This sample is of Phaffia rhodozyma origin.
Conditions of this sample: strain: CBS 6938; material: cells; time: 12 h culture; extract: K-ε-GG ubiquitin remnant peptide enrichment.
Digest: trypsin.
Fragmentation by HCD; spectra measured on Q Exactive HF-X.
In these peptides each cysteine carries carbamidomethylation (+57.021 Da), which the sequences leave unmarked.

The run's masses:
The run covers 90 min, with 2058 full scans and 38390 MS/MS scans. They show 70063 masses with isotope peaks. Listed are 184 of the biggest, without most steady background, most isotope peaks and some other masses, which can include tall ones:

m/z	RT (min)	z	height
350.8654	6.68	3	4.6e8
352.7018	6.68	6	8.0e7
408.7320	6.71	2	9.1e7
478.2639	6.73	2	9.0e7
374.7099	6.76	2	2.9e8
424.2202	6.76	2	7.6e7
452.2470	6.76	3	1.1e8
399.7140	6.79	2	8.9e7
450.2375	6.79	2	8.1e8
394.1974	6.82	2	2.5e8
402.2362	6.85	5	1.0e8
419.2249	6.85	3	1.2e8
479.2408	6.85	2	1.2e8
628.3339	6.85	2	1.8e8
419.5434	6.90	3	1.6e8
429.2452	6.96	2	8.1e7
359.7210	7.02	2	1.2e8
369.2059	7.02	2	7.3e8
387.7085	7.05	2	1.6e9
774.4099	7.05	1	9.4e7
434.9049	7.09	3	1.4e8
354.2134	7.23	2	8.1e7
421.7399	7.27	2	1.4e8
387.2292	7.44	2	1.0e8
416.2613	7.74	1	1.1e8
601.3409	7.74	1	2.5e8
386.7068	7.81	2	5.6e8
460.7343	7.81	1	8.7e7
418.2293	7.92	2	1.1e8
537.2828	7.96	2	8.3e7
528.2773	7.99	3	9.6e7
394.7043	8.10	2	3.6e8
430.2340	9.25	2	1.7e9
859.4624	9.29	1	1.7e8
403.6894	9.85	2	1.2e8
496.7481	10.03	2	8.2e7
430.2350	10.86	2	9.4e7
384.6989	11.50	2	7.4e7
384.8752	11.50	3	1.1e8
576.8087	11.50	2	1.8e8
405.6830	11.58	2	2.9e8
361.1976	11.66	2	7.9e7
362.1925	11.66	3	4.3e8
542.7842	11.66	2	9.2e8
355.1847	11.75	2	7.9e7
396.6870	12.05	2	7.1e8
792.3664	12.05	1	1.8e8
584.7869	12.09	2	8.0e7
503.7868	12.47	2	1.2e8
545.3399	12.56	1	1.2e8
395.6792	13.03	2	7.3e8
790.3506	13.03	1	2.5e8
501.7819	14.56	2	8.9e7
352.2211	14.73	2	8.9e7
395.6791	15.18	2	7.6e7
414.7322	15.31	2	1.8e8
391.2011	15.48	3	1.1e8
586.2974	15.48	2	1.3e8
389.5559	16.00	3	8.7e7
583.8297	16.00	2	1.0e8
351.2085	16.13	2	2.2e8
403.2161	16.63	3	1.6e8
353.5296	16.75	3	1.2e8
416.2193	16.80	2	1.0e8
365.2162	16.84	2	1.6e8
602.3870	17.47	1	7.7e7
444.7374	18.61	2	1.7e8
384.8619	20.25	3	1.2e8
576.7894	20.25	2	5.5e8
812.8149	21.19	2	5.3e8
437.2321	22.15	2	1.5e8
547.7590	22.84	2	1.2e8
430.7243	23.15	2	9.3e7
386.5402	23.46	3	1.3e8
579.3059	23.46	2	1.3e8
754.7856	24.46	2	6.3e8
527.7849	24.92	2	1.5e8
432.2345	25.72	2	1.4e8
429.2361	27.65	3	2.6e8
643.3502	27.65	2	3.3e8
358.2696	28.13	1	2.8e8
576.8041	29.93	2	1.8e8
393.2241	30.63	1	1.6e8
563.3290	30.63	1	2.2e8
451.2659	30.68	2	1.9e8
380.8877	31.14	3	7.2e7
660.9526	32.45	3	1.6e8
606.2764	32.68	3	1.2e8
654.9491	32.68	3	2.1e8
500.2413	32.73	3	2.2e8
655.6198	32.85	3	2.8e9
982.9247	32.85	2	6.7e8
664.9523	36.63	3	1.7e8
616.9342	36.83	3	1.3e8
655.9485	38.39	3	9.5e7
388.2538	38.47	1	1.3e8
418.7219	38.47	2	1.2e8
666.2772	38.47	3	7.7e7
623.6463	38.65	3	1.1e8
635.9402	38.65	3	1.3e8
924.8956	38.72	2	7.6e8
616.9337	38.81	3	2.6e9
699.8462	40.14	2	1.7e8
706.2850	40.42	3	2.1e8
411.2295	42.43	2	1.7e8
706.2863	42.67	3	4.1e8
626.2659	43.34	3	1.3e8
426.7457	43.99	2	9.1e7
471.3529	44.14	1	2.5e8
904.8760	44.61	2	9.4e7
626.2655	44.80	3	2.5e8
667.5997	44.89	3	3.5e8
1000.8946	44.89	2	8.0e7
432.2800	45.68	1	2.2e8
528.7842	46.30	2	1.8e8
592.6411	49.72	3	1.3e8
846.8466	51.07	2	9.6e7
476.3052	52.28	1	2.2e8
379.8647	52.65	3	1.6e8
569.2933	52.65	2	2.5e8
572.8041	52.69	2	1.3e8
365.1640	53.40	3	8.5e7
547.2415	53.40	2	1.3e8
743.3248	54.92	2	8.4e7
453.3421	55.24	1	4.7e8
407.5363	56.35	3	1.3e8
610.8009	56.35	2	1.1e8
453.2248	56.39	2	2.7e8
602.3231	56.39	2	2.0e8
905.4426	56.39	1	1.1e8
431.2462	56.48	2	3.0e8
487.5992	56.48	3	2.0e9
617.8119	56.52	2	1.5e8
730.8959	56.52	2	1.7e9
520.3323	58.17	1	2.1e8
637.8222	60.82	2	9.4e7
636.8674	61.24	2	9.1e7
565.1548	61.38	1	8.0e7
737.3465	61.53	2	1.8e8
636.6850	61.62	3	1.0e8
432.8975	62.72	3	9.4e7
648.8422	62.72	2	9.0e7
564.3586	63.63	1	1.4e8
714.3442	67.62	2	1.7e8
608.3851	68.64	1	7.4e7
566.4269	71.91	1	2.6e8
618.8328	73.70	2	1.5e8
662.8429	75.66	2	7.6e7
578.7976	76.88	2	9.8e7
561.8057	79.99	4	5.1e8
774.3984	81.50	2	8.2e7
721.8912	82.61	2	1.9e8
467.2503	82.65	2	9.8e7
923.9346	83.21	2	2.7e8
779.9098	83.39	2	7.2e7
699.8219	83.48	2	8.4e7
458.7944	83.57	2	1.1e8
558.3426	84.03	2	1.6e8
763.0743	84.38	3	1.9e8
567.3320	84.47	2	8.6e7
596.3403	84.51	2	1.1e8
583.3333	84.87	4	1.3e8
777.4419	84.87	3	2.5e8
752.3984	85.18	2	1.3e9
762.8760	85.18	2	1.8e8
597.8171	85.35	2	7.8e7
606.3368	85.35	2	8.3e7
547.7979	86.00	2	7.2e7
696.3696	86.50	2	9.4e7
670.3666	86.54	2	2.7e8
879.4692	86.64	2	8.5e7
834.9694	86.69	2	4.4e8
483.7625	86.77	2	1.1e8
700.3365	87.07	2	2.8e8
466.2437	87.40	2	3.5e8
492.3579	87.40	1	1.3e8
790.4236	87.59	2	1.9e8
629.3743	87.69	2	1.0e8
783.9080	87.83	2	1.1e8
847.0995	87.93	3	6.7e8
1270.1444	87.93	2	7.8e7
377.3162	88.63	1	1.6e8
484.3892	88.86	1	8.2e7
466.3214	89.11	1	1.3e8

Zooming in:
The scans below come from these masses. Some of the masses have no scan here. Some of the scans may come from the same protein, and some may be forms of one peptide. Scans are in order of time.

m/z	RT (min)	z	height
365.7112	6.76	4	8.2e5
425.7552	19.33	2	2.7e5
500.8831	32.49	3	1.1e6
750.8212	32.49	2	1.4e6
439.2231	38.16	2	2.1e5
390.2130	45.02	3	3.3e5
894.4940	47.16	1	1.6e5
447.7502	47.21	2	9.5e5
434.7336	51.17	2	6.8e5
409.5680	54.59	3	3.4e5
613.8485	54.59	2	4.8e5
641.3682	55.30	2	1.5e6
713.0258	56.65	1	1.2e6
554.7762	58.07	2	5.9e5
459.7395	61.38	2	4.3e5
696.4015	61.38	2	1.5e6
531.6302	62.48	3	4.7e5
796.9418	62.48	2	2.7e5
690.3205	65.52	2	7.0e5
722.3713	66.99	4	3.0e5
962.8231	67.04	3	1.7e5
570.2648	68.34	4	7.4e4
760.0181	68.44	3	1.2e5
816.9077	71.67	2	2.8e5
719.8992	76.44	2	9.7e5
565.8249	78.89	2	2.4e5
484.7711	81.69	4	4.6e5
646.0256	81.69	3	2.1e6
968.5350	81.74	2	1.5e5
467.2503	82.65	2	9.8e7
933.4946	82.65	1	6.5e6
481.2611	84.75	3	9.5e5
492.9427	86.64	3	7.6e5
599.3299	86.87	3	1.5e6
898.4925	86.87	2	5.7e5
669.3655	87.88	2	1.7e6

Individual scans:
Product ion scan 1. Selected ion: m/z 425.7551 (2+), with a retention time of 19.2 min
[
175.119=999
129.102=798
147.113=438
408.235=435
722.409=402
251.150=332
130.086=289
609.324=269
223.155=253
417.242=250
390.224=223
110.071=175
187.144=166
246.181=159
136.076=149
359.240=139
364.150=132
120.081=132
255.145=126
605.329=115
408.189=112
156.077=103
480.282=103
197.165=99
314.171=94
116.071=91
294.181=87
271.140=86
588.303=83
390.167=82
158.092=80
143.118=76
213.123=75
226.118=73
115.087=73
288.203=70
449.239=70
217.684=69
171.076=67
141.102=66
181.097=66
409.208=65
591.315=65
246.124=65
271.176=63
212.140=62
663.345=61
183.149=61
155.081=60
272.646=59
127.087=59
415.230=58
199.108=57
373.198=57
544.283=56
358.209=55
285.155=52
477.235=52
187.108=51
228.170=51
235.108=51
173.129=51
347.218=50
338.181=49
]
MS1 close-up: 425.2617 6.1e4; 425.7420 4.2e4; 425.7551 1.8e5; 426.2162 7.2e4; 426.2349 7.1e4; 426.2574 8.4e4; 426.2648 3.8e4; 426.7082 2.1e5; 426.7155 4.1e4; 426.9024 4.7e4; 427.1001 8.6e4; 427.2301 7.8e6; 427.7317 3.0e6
Proposed peptides:
1) KLEAYVK - 99%
Peaks accounted for: 129.102 = y1-18, 147.113 = y1, 722.409 = y6, 130.086 = y1-17, 609.324 = y5, 417.242 = parent-17^2+, 246.181 = y2, 136.076 = imm Y, 364.150 = internal EAY, 605.329 = b5, 480.282 = y4, 314.171 = internal LEA, 588.303 = b5-17, 213.123 = b4-17^2+, 591.315 = y5-18, 477.235 = internal LEAY, 228.170 = y2-18

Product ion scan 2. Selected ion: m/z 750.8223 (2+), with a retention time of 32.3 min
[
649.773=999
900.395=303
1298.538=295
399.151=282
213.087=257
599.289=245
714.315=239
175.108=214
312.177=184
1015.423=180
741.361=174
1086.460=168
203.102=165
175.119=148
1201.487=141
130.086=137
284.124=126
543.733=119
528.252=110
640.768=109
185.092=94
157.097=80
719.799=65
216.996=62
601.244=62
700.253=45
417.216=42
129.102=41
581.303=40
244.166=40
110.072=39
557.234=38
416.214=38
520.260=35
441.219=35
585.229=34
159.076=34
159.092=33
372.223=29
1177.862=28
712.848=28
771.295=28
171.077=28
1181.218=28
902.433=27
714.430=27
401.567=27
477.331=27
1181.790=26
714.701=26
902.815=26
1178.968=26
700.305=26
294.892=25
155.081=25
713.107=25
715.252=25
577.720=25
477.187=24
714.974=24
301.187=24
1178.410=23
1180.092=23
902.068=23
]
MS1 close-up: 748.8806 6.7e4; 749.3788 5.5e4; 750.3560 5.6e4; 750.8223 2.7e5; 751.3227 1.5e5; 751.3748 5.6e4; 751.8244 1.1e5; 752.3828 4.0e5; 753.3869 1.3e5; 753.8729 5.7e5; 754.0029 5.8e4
Proposed peptides:
1) TTPDADWDASEHR - 99%
Peaks accounted for: 649.773 = y11^2+, 900.395 = y7, 1298.538 = y11, 399.151 = internal PDAD, 213.087 = internal PD, 599.289 = y5, 714.315 = y6, 175.108 = a2, 312.177 = y2, 1015.423 = y8, 1086.460 = y9, 203.102 = b2, 175.119 = y1, 1201.487 = y10, 284.124 = internal PDA, 543.733 = y9^2+, 528.252 = y4, 640.768 = y11-18^2+, 185.092 = b2-18, 601.244 = b6, 700.253 = internal PDADWD, 110.072 = imm H, 441.219 = y3, 585.229 = internal PDADW, 159.076 = internal AS, 159.092 = imm W

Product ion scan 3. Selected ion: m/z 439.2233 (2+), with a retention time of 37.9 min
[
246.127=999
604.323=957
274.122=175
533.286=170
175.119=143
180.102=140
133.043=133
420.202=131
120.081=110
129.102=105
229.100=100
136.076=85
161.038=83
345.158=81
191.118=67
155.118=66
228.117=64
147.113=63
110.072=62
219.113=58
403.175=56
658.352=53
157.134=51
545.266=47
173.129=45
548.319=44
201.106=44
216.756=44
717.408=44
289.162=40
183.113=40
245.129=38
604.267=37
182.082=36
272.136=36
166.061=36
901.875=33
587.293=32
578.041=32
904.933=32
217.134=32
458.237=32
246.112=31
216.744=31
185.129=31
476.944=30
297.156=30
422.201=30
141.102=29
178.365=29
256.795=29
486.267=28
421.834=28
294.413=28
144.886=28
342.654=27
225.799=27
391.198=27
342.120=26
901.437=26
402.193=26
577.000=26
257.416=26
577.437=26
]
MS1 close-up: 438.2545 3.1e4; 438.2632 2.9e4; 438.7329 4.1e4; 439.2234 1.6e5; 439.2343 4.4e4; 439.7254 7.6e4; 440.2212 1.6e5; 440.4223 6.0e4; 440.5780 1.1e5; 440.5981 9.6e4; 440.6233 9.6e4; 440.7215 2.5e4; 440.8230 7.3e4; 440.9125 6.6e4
Proposed peptides:
1) CIAIMNR - 99%
Peaks accounted for: 246.127 = a2, 604.323 = y5, 274.122 = b2, 533.286 = y4, 175.119 = y1, 133.043 = a1, 420.202 = y3, 345.158 = b3, 403.175 = y3-17, 157.134 = internal IA-28, 717.408 = y6, 289.162 = y2, 272.136 = y2-17, 587.293 = y5-17, 185.129 = internal IA, 402.193 = y3-18

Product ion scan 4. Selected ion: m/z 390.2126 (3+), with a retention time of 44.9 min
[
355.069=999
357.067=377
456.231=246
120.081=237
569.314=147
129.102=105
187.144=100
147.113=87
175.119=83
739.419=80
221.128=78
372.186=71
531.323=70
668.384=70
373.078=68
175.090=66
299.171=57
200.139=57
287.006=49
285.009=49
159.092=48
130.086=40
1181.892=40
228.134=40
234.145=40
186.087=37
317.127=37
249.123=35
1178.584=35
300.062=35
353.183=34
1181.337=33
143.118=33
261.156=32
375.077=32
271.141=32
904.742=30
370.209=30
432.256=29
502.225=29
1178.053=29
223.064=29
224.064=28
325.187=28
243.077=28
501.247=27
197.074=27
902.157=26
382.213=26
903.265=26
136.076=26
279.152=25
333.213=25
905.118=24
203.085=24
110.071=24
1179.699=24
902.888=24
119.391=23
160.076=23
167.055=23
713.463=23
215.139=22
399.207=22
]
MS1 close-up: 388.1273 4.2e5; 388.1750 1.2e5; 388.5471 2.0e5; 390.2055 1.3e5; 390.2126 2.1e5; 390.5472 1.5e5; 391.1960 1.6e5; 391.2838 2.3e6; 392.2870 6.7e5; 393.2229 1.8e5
Proposed peptides:
1) MANLAVIGSHR - 99%
Peaks accounted for: 456.231 = y4, 569.314 = y5, 175.119 = y1, 739.419 = y7, 668.384 = y6, 175.090 = a2, 317.127 = b3, 501.247 = b5, 203.085 = b2, 110.071 = imm H, 399.207 = y3

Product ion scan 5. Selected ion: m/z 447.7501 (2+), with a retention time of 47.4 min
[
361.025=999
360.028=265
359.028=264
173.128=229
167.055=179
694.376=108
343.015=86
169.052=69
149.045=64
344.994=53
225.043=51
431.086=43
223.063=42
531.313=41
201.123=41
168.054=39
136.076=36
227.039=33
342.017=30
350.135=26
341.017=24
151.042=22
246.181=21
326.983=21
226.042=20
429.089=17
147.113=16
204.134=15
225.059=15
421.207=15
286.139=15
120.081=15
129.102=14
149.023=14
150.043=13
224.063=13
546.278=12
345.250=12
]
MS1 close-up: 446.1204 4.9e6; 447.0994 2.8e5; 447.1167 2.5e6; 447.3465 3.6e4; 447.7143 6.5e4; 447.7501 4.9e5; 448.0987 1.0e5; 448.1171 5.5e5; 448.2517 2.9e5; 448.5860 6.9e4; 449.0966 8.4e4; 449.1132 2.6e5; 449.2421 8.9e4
Proposed peptides:
1) SLYGEVVK - 99%
Peaks accounted for: 173.128 = a2, 694.376 = y6, 531.313 = y5, 201.123 = b2, 136.076 = imm Y, 246.181 = y2, 147.113 = y1, 421.207 = b4, 129.102 = y1-18, 345.250 = y3

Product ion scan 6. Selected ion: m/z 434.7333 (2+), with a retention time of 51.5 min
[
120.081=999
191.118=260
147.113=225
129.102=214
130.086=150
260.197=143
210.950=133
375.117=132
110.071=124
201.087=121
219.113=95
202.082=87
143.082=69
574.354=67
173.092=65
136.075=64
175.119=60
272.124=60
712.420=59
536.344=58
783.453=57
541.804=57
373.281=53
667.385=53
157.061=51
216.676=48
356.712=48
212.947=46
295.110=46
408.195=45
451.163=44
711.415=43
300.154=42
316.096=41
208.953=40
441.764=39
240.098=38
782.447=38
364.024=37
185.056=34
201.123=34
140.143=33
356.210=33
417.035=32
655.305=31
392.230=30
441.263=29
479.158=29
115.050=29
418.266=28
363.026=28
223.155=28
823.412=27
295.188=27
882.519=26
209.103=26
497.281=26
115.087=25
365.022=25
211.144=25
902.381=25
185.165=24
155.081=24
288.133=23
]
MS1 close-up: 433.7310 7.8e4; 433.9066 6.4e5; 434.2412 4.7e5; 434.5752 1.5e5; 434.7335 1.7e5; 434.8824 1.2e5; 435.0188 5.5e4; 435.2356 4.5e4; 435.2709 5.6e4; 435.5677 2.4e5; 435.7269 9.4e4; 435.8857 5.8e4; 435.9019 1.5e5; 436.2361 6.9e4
Proposed peptides:
1) SNMYLLK - 99%
Peaks accounted for: 147.113 = y1, 129.102 = y1-18, 130.086 = y1-17, 260.197 = y2, 202.082 = b2, 136.075 = imm Y, 536.344 = y4, 373.281 = y3, 667.385 = y5, 316.096 = b3-17, 185.056 = b2-17, 479.158 = b4-17

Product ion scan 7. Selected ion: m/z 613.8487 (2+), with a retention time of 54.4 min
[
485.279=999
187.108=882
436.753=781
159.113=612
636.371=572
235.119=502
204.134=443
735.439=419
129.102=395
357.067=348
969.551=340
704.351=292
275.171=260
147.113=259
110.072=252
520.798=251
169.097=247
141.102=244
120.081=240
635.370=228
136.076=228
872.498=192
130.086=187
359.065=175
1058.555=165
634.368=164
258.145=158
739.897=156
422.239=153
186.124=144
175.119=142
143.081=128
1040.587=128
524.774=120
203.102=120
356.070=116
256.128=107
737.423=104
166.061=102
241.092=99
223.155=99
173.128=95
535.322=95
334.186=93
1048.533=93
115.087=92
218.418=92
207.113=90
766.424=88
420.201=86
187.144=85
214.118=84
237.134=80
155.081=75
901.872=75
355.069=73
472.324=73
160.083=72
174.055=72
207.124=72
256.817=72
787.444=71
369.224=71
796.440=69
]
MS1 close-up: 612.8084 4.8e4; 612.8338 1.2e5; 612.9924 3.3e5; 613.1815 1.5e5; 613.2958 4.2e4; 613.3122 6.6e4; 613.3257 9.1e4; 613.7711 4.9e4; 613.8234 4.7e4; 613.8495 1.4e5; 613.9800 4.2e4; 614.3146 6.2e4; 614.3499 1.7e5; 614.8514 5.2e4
Proposed peptides:
1) SVAPHVTIFAGK - 99%
Peaks accounted for: 485.279 = y9^2+, 187.108 = b2, 436.753 = y8^2+, 159.113 = a2, 636.371 = y6, 235.119 = internal PH, 204.134 = y2, 735.439 = y7, 129.102 = y1-18, 969.551 = y9, 275.171 = y3, 147.113 = y1, 110.072 = imm H, 520.798 = y10^2+, 169.097 = b2-18, 120.081 = imm F, 872.498 = y8, 130.086 = y1-17, 258.145 = b3, 422.239 = y4, 186.124 = y2-18, 1040.587 = y10, 535.322 = y5, 334.186 = internal PHV, 237.134 = internal HV, 207.124 = internal PH-28, 787.444 = b8-18

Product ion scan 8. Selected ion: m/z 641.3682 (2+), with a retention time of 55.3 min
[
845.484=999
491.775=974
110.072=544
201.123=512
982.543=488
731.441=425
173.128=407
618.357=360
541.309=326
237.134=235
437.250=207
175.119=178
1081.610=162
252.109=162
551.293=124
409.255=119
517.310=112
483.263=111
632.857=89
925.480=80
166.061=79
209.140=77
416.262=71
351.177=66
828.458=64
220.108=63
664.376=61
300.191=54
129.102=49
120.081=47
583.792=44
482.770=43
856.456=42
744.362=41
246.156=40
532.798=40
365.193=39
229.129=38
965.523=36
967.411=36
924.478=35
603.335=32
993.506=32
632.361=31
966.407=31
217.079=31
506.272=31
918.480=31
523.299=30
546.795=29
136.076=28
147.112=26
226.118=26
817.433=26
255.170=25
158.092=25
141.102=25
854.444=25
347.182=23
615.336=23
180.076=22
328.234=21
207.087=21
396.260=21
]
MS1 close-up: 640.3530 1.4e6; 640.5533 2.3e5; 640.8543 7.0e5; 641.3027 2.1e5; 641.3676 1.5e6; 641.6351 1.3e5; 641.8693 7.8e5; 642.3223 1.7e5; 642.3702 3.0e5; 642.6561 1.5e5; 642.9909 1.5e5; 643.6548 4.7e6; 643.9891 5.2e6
Proposed peptides:
1) SIVHNLTTGLAR - 99%
Peaks accounted for: 845.484 = y8, 491.775 = y9^2+, 110.072 = imm H, 201.123 = b2, 982.543 = y9, 731.441 = y7, 173.128 = a2, 618.357 = y6, 541.309 = y10^2+, 237.134 = internal VH, 437.250 = b4, 175.119 = y1, 1081.610 = y10, 252.109 = internal HN, 551.293 = b5, 409.255 = a4, 517.310 = y5, 483.263 = y9-17^2+, 632.857 = parent-17^2+, 209.140 = internal VH-28, 416.262 = y4, 351.177 = internal VHN, 828.458 = y8-17, 664.376 = b6, 300.191 = b3, 482.770 = y9-18^2+, 246.156 = y2, 532.798 = y10-17^2+, 365.193 = internal HNL, 229.129 = y2-17, 965.523 = y9-17, 632.361 = parent-18^2+, 523.299 = a5, 158.092 = y1-17

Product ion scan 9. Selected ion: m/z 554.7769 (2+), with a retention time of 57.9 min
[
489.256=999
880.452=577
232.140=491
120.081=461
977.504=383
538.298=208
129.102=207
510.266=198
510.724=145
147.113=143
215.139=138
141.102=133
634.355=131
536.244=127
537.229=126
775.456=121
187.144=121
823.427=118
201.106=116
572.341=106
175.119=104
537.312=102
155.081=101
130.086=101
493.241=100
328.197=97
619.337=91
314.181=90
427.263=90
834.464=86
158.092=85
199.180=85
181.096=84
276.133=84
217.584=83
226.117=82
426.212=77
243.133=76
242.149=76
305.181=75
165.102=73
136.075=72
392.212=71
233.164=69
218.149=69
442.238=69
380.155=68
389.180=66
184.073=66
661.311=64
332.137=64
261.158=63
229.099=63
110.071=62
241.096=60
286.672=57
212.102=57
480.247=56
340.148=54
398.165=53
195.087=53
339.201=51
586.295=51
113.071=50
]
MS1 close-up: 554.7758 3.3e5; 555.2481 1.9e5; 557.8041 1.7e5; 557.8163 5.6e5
Proposed peptides:
1) MPGGFNLSSAK - 99%
Peaks accounted for: 489.256 = y10^2+, 880.452 = y9, 120.081 = imm F, 977.504 = y10, 129.102 = y1-18, 147.113 = y1, 823.427 = y8, 201.106 = a2, 155.081 = internal PG, 130.086 = y1-17, 619.337 = y6, 305.181 = y3, 392.212 = y4, 218.149 = y2, 229.099 = b2, 212.102 = internal PGG, 480.247 = y10-18^2+, 586.295 = internal PGGFNL

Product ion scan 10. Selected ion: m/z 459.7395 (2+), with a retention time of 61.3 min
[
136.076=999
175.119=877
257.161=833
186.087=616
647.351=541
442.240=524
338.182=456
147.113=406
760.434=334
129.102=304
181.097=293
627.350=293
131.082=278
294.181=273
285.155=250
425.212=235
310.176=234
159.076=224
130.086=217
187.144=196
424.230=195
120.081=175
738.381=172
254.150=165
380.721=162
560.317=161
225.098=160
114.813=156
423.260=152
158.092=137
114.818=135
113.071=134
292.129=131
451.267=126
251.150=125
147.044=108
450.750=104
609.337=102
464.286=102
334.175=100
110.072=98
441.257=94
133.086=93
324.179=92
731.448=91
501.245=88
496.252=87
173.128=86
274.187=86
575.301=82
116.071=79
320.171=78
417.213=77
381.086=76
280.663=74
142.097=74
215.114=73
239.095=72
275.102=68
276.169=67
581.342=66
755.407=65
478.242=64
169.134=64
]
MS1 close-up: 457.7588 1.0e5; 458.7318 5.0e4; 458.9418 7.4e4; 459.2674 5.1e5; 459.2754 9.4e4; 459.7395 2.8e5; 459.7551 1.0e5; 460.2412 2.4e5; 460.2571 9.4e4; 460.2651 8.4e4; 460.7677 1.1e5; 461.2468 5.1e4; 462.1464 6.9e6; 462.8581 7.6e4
Proposed peptides:
1) YQYGIFK - 99%
Peaks accounted for: 136.076 = imm Y, 147.113 = y1, 129.102 = y1-18, 627.350 = y5, 294.181 = y2, 130.086 = y1-17, 120.081 = imm F, 738.381 = y6-17, 292.129 = b2, 464.286 = y4, 334.175 = internal YGI, 275.102 = b2-17, 276.169 = y2-18, 755.407 = y6

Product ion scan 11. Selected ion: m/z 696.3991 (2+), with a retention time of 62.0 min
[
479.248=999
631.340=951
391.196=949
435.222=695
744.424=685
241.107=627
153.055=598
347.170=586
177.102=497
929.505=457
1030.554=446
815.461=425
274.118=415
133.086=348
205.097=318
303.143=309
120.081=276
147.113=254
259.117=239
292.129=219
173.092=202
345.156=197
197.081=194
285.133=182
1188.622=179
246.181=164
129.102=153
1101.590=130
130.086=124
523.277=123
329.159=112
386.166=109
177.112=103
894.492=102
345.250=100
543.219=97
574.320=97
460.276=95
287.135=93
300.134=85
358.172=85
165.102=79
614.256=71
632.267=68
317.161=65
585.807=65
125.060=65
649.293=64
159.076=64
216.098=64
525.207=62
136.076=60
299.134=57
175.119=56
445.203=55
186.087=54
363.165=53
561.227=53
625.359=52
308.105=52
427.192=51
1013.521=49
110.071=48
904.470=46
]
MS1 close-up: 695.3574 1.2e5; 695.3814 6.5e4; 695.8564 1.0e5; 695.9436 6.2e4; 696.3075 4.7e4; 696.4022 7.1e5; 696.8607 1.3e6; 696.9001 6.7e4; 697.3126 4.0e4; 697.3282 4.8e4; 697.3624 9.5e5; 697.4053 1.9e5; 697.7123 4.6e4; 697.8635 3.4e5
Against scan 5, this peptide measures about 497.30 Da heavier. Recurring here: that scan's y1, y2 and y3.
Proposed peptides:
1) AAIK(gg)SLYGEVVK - 80%
Peaks accounted for: 147.113 = y1, 246.181 = y2, 129.102 = y1-18, 130.086 = y1-17, 894.492 = y8, 345.250 = y3, 136.076 = imm Y, 625.359 = y10^2+
Another precursor seems to contribute: GFSATNAIGNDVVK (2+, m/z 696.86): 205.097 = b2, 292.129 = b3, 363.165 = b4, 460.276 = y4, 574.320 = y5, 631.340 = y6, 649.293 = b7, 744.424 = y7, 815.461 = y8, 929.505 = y9, 1030.554 = y10, 1101.590 = y11, 1188.622 = y12

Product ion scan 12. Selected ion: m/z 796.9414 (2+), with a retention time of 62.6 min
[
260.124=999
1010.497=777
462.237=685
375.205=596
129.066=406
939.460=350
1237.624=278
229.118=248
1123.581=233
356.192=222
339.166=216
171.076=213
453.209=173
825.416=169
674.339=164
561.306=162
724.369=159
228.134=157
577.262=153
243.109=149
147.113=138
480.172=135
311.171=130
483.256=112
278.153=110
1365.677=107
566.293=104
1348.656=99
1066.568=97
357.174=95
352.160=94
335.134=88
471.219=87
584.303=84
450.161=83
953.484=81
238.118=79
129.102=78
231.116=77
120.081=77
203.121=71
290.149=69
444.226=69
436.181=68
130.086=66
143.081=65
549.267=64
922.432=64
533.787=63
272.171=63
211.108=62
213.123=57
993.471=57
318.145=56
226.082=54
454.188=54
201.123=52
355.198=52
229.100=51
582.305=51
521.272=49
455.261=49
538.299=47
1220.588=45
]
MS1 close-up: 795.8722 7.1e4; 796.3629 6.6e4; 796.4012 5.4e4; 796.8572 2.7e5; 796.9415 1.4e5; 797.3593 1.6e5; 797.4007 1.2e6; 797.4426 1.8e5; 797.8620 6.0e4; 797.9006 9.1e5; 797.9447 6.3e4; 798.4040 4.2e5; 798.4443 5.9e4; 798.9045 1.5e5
Proposed peptides:
1) LNQIIDHALGTAQAK - 90%
Peaks accounted for: 356.192 = b3, 339.166 = b3-17, 228.134 = b2, 147.113 = y1, 129.102 = y1-18, 130.086 = y1-17, 211.108 = b2-17, 201.123 = y2-17, 538.299 = b10^2+

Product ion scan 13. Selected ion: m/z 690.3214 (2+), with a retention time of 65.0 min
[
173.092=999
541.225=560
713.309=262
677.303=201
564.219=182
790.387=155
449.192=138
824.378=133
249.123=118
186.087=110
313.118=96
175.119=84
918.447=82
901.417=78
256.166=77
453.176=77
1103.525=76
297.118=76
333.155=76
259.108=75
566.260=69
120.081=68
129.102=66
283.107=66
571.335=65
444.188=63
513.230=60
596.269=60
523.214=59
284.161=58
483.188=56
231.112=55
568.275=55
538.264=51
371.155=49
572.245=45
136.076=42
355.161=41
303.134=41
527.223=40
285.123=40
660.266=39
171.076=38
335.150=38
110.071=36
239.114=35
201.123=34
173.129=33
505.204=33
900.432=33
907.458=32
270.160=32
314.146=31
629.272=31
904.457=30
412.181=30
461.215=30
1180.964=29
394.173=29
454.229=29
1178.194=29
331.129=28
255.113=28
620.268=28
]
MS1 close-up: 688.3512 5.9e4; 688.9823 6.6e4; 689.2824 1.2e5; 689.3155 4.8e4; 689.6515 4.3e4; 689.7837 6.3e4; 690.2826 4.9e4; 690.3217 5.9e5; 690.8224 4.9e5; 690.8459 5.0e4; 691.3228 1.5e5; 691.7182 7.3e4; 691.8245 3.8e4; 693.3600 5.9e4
Proposed peptides:
1) EFGQQLLDNCR - 99%
Peaks accounted for: 677.303 = y5, 564.219 = y4, 790.387 = y6, 449.192 = y3, 249.123 = a2, 175.119 = y1, 918.447 = y7, 901.417 = y7-17, 1103.525 = y9, 333.155 = internal FGQ, 259.108 = b2-18, 120.081 = imm F, 444.188 = b4-18, 572.245 = b5-18, 335.150 = y2, 900.432 = y7-18, 314.146 = internal GQQ, 461.215 = internal FGQQ

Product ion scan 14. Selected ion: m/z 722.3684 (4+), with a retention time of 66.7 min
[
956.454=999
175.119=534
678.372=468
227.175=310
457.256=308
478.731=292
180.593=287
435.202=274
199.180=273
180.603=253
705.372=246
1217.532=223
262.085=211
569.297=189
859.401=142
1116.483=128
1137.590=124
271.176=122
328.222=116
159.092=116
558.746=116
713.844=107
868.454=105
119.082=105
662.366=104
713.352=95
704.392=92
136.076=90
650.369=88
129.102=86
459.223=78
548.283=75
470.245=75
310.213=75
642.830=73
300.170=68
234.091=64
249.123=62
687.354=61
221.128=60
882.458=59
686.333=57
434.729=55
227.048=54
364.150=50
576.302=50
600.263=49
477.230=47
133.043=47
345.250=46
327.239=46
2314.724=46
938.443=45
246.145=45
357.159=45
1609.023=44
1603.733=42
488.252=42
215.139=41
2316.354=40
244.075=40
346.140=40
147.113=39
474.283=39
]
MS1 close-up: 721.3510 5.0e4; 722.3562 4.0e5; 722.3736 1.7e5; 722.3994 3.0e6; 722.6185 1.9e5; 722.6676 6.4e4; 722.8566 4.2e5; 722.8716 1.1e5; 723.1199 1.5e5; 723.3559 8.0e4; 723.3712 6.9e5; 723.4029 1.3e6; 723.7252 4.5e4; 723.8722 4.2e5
Proposed peptides:
1) EALKEDPVYK(gg)DVTFPTAPHTEVSAK - 90%
Peaks accounted for: 569.297 = y11^2+, 1137.590 = y11, 868.454 = y8, 136.076 = imm Y, 129.102 = y1-18, 470.245 = y9^2+, 642.830 = y12^2+, 882.458 = b8, 686.333 = b6, 434.729 = y8^2+, 147.113 = y1
Another precursor seems to contribute: ILTCPPTYGMYK (2+, m/z 722.35): 227.175 = b2, 328.222 = b3, 488.252 = b4, 859.401 = y7, 956.454 = y8, 1116.483 = y9, 1217.532 = y10

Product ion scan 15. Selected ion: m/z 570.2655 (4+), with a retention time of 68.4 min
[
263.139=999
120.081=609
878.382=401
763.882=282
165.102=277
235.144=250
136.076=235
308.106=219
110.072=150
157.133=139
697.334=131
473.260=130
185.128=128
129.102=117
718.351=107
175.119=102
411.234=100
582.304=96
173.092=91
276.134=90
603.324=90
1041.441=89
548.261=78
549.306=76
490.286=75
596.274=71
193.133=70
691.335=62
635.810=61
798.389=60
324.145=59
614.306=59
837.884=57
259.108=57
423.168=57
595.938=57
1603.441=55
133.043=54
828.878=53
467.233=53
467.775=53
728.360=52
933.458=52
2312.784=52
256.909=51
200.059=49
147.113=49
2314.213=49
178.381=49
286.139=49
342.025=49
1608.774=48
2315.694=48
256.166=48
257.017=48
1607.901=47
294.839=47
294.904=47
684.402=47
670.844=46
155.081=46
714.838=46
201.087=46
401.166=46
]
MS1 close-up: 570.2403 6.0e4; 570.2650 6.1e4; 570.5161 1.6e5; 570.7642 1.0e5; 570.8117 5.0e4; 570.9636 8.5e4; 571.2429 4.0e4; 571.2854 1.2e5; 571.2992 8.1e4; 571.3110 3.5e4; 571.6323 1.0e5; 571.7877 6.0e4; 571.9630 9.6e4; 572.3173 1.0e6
Proposed peptides:
1) FQAEQEEFHAQHVDLYMR - 90%
Peaks accounted for: 120.081 = imm F, 136.076 = imm Y, 110.072 = imm H, 697.334 = y5, 175.119 = y1, 582.304 = y4, 276.134 = b2, 837.884 = y13^2+, 259.108 = b2-17, 828.878 = y13-18^2+, 467.233 = y7^2+, 933.458 = y7

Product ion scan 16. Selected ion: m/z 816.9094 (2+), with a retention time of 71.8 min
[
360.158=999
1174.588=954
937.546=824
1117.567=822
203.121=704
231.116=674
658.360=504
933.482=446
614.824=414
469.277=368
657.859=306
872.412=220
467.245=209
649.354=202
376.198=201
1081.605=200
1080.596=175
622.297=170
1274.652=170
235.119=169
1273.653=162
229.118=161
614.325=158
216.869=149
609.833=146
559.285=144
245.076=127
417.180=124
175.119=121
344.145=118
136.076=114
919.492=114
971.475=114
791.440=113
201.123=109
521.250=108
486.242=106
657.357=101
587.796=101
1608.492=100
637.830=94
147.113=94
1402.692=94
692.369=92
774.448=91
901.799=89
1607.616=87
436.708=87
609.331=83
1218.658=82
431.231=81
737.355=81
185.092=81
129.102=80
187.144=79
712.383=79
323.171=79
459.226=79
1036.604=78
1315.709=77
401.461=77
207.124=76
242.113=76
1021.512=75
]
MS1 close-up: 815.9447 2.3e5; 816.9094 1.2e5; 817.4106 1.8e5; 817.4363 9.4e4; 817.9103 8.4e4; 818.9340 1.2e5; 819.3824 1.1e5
Proposed peptides:
1) MVEVGPSPTLTGMASR - 99%
Peaks accounted for: 360.158 = b3, 1174.588 = y12, 1117.567 = y11, 203.121 = a2, 231.116 = b2, 933.482 = y9, 467.245 = y9^2+, 622.297 = y6, 1274.652 = y13 13C, 1273.653 = y13, 229.118 = internal VE, 559.285 = y11^2+, 175.119 = y1, 201.123 = internal VE-28, 521.250 = y5, 587.796 = y12^2+, 1402.692 = y14, 431.231 = a4, 185.092 = internal PS, 459.226 = b4, 242.113 = internal GPS

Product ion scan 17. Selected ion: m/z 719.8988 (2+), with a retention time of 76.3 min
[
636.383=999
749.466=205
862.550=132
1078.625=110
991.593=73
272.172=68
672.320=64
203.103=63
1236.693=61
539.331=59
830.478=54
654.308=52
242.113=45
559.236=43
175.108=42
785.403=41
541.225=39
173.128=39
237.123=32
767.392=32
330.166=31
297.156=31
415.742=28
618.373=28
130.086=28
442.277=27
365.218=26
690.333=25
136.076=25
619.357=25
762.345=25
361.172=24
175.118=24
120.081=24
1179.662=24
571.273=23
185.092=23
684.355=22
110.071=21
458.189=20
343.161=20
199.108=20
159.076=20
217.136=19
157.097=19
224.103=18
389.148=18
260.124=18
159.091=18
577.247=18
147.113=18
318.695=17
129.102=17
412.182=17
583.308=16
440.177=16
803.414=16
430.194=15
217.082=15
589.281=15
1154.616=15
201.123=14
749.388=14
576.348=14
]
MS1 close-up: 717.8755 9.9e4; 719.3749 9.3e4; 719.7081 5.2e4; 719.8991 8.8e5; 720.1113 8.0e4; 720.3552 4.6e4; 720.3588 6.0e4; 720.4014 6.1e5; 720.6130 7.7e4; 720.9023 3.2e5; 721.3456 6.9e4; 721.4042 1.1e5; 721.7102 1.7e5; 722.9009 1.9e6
Proposed peptides:
1) TTGTSELLPPGIPR - 99%
Peaks accounted for: 636.383 = y6, 749.466 = y7, 862.550 = y8, 1078.625 = y10, 991.593 = y9, 272.172 = y2, 672.320 = b7-18, 203.103 = b2, 1236.693 = y12, 539.331 = y5, 242.113 = b3-18, 559.236 = b6-18, 175.108 = a2, 785.403 = b8-18, 330.166 = internal SEL, 442.277 = y4, 365.218 = internal LPPG, 690.333 = b7, 619.357 = y6-17, 361.172 = b4, 175.118 = y1, 1179.662 = y11, 185.092 = b2-18, 343.161 = b4-18, 159.076 = internal TG, 260.124 = b3, 577.247 = b6, 803.414 = b8, 430.194 = b5-18, 217.082 = internal SE

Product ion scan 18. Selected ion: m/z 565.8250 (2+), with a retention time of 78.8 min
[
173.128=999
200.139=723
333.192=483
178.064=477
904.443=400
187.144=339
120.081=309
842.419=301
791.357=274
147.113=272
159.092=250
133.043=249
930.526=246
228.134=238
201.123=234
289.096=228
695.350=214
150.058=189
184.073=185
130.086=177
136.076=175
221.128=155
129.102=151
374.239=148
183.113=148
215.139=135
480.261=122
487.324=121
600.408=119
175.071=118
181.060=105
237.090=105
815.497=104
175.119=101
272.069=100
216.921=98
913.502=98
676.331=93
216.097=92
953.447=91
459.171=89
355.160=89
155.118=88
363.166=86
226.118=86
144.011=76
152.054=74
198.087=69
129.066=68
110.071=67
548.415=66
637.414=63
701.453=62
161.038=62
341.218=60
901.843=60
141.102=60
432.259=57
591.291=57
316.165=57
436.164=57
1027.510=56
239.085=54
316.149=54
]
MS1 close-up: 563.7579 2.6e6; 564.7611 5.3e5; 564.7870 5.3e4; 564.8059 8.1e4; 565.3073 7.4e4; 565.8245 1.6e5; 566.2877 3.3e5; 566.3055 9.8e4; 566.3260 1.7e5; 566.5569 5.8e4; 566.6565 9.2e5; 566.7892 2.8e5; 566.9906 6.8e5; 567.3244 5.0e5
Proposed peptides:
1) SLDNTLLNLK - 99%
Peaks accounted for: 173.128 = a2, 147.113 = y1, 930.526 = y8, 201.123 = b2, 130.086 = y1-17, 129.102 = y1-18, 374.239 = y3, 183.113 = b2-18, 487.324 = y4, 600.408 = y5, 815.497 = y7, 913.502 = y8-17, 701.453 = y6, 316.149 = b3
Another precursor seems to contribute: NLIDEDVWK (2+, m/z 566.29): 228.134 = b2, 333.192 = y2, 341.218 = b3, 432.259 = y3, 676.331 = y5, 791.357 = y6, 904.443 = y7

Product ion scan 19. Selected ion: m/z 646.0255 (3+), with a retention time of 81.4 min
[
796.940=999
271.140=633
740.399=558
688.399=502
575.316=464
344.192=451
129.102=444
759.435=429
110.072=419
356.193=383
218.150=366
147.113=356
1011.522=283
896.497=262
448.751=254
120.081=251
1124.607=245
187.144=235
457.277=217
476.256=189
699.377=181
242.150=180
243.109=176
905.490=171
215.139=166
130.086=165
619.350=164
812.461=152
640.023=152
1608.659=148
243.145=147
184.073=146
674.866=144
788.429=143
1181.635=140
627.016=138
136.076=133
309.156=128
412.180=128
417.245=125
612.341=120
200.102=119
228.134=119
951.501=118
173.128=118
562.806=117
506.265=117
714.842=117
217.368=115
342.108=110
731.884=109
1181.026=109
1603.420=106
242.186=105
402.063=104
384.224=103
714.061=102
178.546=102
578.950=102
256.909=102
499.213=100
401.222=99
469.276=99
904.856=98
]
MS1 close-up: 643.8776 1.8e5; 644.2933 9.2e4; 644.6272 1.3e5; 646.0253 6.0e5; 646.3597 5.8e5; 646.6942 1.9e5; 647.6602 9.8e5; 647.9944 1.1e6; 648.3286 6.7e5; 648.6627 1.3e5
Proposed peptides:
1) TK(gg)LNQIIDHALGTAQAK - 99%
Peaks accounted for: 796.940 = y15^2+, 271.140 = internal AQA, 740.399 = y14^2+, 688.399 = y7, 575.316 = y6, 344.192 = b2, 129.102 = y1-18, 759.435 = y8, 110.072 = imm H, 356.193 = internal LNQ, 218.150 = y2, 147.113 = y1, 1011.522 = y10, 896.497 = y9, 448.751 = y9^2+, 1124.607 = y11, 457.277 = b3, 699.377 = b5, 242.150 = internal QI, 243.109 = internal NQ, 130.086 = y1-17, 619.350 = y12^2+, 812.461 = b6, 640.023 = parent-18^3+, 674.866 = y13-17^2+, 788.429 = y15-17^2+, 417.245 = y4, 612.341 = y16^3+, 200.102 = internal AQ, 228.134 = internal LN, 562.806 = y11^2+, 506.265 = y10^2+, 731.884 = y14-17^2+, 469.276 = internal LNQI

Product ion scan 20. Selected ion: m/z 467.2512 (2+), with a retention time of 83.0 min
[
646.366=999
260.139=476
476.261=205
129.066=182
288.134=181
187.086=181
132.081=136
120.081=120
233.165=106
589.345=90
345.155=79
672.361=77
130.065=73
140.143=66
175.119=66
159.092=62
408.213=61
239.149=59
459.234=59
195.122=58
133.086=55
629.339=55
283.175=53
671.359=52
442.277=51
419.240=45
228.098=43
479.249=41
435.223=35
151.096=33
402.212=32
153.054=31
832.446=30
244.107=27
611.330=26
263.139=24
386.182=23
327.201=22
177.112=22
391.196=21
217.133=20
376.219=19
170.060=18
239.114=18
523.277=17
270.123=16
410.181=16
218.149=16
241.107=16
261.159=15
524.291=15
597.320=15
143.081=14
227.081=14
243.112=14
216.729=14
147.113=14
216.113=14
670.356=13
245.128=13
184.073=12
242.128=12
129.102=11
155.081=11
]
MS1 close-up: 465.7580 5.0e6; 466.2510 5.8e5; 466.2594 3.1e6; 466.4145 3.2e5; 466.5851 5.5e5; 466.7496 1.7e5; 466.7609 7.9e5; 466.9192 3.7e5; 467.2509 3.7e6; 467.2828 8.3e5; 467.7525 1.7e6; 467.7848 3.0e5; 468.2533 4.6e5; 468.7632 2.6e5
Proposed peptides:
1) TWGLGPFR - 99%
Peaks accounted for: 646.366 = y6, 260.139 = a2, 476.261 = y4, 288.134 = b2, 120.081 = imm F, 589.345 = y5, 345.155 = b3, 175.119 = y1, 159.092 = imm W, 408.213 = y7-17^2+, 459.234 = y4-17, 629.339 = y6-17, 419.240 = y3, 402.212 = y3-17, 832.446 = y7, 244.107 = internal WG, 217.133 = internal PF-28, 270.123 = b2-18, 216.113 = internal WG-28, 245.128 = internal PF, 155.081 = internal GP

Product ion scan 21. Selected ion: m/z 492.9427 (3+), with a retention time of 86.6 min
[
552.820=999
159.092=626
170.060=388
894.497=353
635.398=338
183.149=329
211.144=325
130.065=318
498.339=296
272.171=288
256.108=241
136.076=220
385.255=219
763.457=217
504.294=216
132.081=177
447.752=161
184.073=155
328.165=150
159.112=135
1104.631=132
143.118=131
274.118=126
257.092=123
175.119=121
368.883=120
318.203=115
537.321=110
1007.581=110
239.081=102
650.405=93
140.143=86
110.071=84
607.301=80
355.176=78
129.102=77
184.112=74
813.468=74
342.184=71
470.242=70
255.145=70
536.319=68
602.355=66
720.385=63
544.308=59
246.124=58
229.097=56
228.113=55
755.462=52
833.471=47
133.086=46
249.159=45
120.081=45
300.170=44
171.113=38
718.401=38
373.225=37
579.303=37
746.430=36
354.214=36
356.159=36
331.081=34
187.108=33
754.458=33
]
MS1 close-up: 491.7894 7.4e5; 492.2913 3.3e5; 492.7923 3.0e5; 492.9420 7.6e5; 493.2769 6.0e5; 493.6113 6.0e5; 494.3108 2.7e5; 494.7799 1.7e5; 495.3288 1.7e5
Proposed peptides:
1) WSVPLMQHLLPR - 99%
Peaks accounted for: 552.820 = y9^2+, 159.092 = imm W, 894.497 = y7, 635.398 = y5, 183.149 = internal PL-28, 211.144 = internal PL, 498.339 = y4, 272.171 = y2, 256.108 = b2-18, 385.255 = y3, 763.457 = y6, 504.294 = y8^2+, 447.752 = y7^2+, 159.112 = internal SV-28, 1104.631 = y9, 274.118 = b2, 175.119 = y1, 368.883 = y9^3+, 318.203 = y5^2+, 1007.581 = y8, 110.071 = imm H, 607.301 = internal PLMQH, 355.176 = b3-18, 342.184 = internal PLM, 470.242 = b4, 255.145 = y2-17, 602.355 = y10^2+, 720.385 = internal PLMQHL, 544.308 = y9-17^2+, 246.124 = a2, 746.430 = y6-17, 187.108 = internal SV

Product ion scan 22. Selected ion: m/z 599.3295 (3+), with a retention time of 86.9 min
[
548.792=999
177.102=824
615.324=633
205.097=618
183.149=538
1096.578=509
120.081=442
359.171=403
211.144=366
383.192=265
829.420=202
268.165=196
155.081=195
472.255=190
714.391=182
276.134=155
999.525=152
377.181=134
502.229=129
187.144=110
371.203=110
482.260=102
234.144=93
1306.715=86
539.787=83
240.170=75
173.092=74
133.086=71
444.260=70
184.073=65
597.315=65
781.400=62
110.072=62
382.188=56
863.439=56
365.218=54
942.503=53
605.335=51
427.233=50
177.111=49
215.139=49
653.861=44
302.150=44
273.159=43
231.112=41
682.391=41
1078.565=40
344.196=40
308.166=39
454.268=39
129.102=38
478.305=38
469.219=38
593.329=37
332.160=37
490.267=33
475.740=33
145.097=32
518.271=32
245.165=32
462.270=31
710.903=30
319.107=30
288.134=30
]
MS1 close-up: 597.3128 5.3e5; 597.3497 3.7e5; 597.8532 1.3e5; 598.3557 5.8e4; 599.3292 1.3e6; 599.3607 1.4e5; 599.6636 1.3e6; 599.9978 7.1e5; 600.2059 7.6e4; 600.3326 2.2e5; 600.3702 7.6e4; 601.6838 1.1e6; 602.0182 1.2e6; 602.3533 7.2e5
Proposed peptides:
1) GFATIPLPGIDVPFHSK - 99%
Peaks accounted for: 548.792 = y10^2+, 177.102 = a2, 615.324 = y5, 205.097 = b2, 183.149 = internal IP-28, 1096.578 = y10, 120.081 = imm F, 359.171 = b4-18, 211.144 = internal IP, 383.192 = internal PGID, 829.420 = y7, 268.165 = internal LPG, 155.081 = internal PG, 472.255 = b5-18, 714.391 = y6, 276.134 = b3, 999.525 = y9, 377.181 = b4, 187.144 = internal TI-28, 371.203 = y3, 482.260 = internal PGIDV, 234.144 = y2, 1306.715 = y12, 539.787 = y10-18^2+, 173.092 = internal AT, 597.315 = y5-18, 110.072 = imm H, 382.188 = internal PFH, 365.218 = internal PLPG, 942.503 = y8, 605.335 = y11^2+, 215.139 = internal TI, 653.861 = y12^2+, 682.391 = b7-18, 1078.565 = y10-18, 344.196 = internal VPF, 308.166 = y5^2+, 129.102 = y1-18, 478.305 = internal PLPGI, 469.219 = internal PFHS, 593.329 = parent-18^3+, 490.267 = b5, 145.097 = internal AT-28, 518.271 = y4, 462.270 = a5

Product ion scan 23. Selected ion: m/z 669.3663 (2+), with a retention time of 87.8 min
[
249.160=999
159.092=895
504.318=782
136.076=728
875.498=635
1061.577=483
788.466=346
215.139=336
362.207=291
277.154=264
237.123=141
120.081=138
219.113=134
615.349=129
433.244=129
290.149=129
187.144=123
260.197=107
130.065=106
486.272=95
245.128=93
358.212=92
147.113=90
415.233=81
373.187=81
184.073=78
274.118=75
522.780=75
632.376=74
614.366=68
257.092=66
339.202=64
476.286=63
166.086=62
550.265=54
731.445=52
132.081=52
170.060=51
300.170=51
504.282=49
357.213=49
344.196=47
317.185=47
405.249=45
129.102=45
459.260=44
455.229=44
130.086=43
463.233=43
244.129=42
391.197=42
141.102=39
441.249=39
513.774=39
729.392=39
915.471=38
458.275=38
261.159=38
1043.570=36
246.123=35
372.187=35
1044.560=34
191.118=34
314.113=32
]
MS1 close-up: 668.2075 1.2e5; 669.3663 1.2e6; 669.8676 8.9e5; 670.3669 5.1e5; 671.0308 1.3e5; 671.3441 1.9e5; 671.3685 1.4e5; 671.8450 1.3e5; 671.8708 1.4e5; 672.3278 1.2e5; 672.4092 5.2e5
Proposed peptides:
1) YLWSGVQPFLK - 99%
Peaks accounted for: 249.160 = a2, 159.092 = imm W, 504.318 = y4, 136.076 = imm Y, 875.498 = y8, 1061.577 = y9, 788.466 = y7, 277.154 = b2, 120.081 = imm F, 615.349 = y5-17, 260.197 = y2, 486.272 = internal QPFL, 245.128 = internal PF, 358.212 = internal PFL, 147.113 = y1, 373.187 = internal QPF, 274.118 = internal WS, 522.780 = y9-17^2+, 632.376 = y5, 550.265 = b4, 731.445 = y6, 300.170 = internal LW, 129.102 = y1-18, 130.086 = y1-17, 463.233 = b3, 244.129 = internal SGV, 261.159 = internal FL, 1043.570 = y9-18, 246.123 = internal WS-28, 372.187 = internal SGVQ, 1044.560 = y9-17

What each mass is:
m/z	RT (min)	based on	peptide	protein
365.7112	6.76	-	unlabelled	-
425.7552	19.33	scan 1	KLEAYVK	Fatty acid synthase subunit alpha (A0A0F7SEZ3)
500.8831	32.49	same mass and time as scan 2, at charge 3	TTPDADWDASEHR	Fatty acid synthase subunit alpha (A0A0F7SEZ3)
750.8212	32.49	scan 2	TTPDADWDASEHR	Fatty acid synthase subunit alpha (A0A0F7SEZ3)
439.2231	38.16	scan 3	CIAIMNR	Fatty acid synthase subunit alpha (A0A0F7SEZ3)
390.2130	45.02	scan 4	MANLAVIGSHR	Alpha-1,4 glucan phosphorylase (A0A0F7ST63)
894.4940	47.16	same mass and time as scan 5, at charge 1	SLYGEVVK	Fatty acid synthase subunit alpha (A0A0F7SEZ3)
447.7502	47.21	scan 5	SLYGEVVK	Fatty acid synthase subunit alpha (A0A0F7SEZ3)
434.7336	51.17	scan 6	SNMYLLK	Alpha-1,4 glucan phosphorylase (A0A0F7ST63)
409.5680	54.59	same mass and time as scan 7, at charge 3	SVAPHVTIFAGK	Alpha-1,4 glucan phosphorylase (A0A0F7ST63)
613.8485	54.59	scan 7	SVAPHVTIFAGK	Alpha-1,4 glucan phosphorylase (A0A0F7ST63)
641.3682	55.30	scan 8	SIVHNLTTGLAR	Alpha-1,4 glucan phosphorylase (A0A0F7ST63)
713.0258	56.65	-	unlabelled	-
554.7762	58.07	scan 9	MPGGFNLSSAK	Fatty acid synthase subunit alpha (A0A0F7SEZ3)
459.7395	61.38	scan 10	YQYGIFK	Alpha-1,4 glucan phosphorylase (A0A0F7ST63)
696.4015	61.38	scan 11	AAIK(gg)SLYGEVVK (uncertain)	Fatty acid synthase subunit alpha (A0A0F7SEZ3), if the peptide is right
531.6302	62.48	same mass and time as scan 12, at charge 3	LNQIIDHALGTAQAK	Fatty acid synthase subunit alpha (A0A0F7SEZ3)
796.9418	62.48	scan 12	LNQIIDHALGTAQAK	Fatty acid synthase subunit alpha (A0A0F7SEZ3)
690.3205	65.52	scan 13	EFGQQLLDNCR	Fatty acid synthase subunit alpha (A0A0F7SEZ3)
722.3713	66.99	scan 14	EALKEDPVYK(gg)DVTFPTAPHTEVSAK	Fatty acid synthase subunit alpha (A0A0F7SEZ3)
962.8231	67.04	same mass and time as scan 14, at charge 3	EALKEDPVYK(gg)DVTFPTAPHTEVSAK	Fatty acid synthase subunit alpha (A0A0F7SEZ3)
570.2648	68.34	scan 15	FQAEQEEFHAQHVDLYMR	Fatty acid synthase subunit alpha (A0A0F7SEZ3)
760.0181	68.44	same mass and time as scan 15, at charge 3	FQAEQEEFHAQHVDLYMR	Fatty acid synthase subunit alpha (A0A0F7SEZ3)
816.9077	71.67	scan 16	MVEVGPSPTLTGMASR	Fatty acid synthase subunit alpha (A0A0F7SEZ3)
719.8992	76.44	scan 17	TTGTSELLPPGIPR	Alpha-1,4 glucan phosphorylase (A0A0F7ST63)
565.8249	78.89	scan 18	SLDNTLLNLK	Alpha-1,4 glucan phosphorylase (A0A0F7ST63)
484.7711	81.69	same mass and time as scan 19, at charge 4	TK(gg)LNQIIDHALGTAQAK	Fatty acid synthase subunit alpha (A0A0F7SEZ3)
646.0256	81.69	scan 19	TK(gg)LNQIIDHALGTAQAK	Fatty acid synthase subunit alpha (A0A0F7SEZ3)
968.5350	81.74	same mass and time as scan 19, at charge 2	TK(gg)LNQIIDHALGTAQAK	Fatty acid synthase subunit alpha (A0A0F7SEZ3)
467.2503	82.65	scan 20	TWGLGPFR	Fatty acid synthase subunit alpha (A0A0F7SEZ3)
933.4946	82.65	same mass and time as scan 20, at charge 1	TWGLGPFR	Fatty acid synthase subunit alpha (A0A0F7SEZ3)
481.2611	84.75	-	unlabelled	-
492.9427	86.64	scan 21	WSVPLMQHLLPR	Alpha-1,4 glucan phosphorylase (A0A0F7ST63)
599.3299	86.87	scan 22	GFATIPLPGIDVPFHSK	Fatty acid synthase subunit alpha (A0A0F7SEZ3)
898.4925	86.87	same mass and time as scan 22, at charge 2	GFATIPLPGIDVPFHSK	Fatty acid synthase subunit alpha (A0A0F7SEZ3)
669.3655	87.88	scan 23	YLWSGVQPFLK	Fatty acid synthase subunit alpha (A0A0F7SEZ3)

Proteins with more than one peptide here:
- Scans 1, 2, 3, 5, 9, 12, 13, 14, 15, 16, 19, 20, 22 and 23: 14 peptides of Fatty acid synthase subunit alpha (A0A0F7SEZ3, Phaffia rhodozyma). These scans cover residues 79-95, 107-134, 188-200, 238-253, 431-441, 447-454, 523-540, 628-634, 663-698, 713-719 and 765-772 of its 2039 residues. Scan 11 may belong here too.
- Scans 4, 6, 7, 8, 10, 17, 18 and 21: 8 peptides of Alpha-1,4 glucan phosphorylase (A0A0F7ST63, Phaffia rhodozyma). These scans cover residues 2-15, 85-96, 151-160, 218-224, 440-451, 494-504, 568-574 and 655-666 of its 894 residues.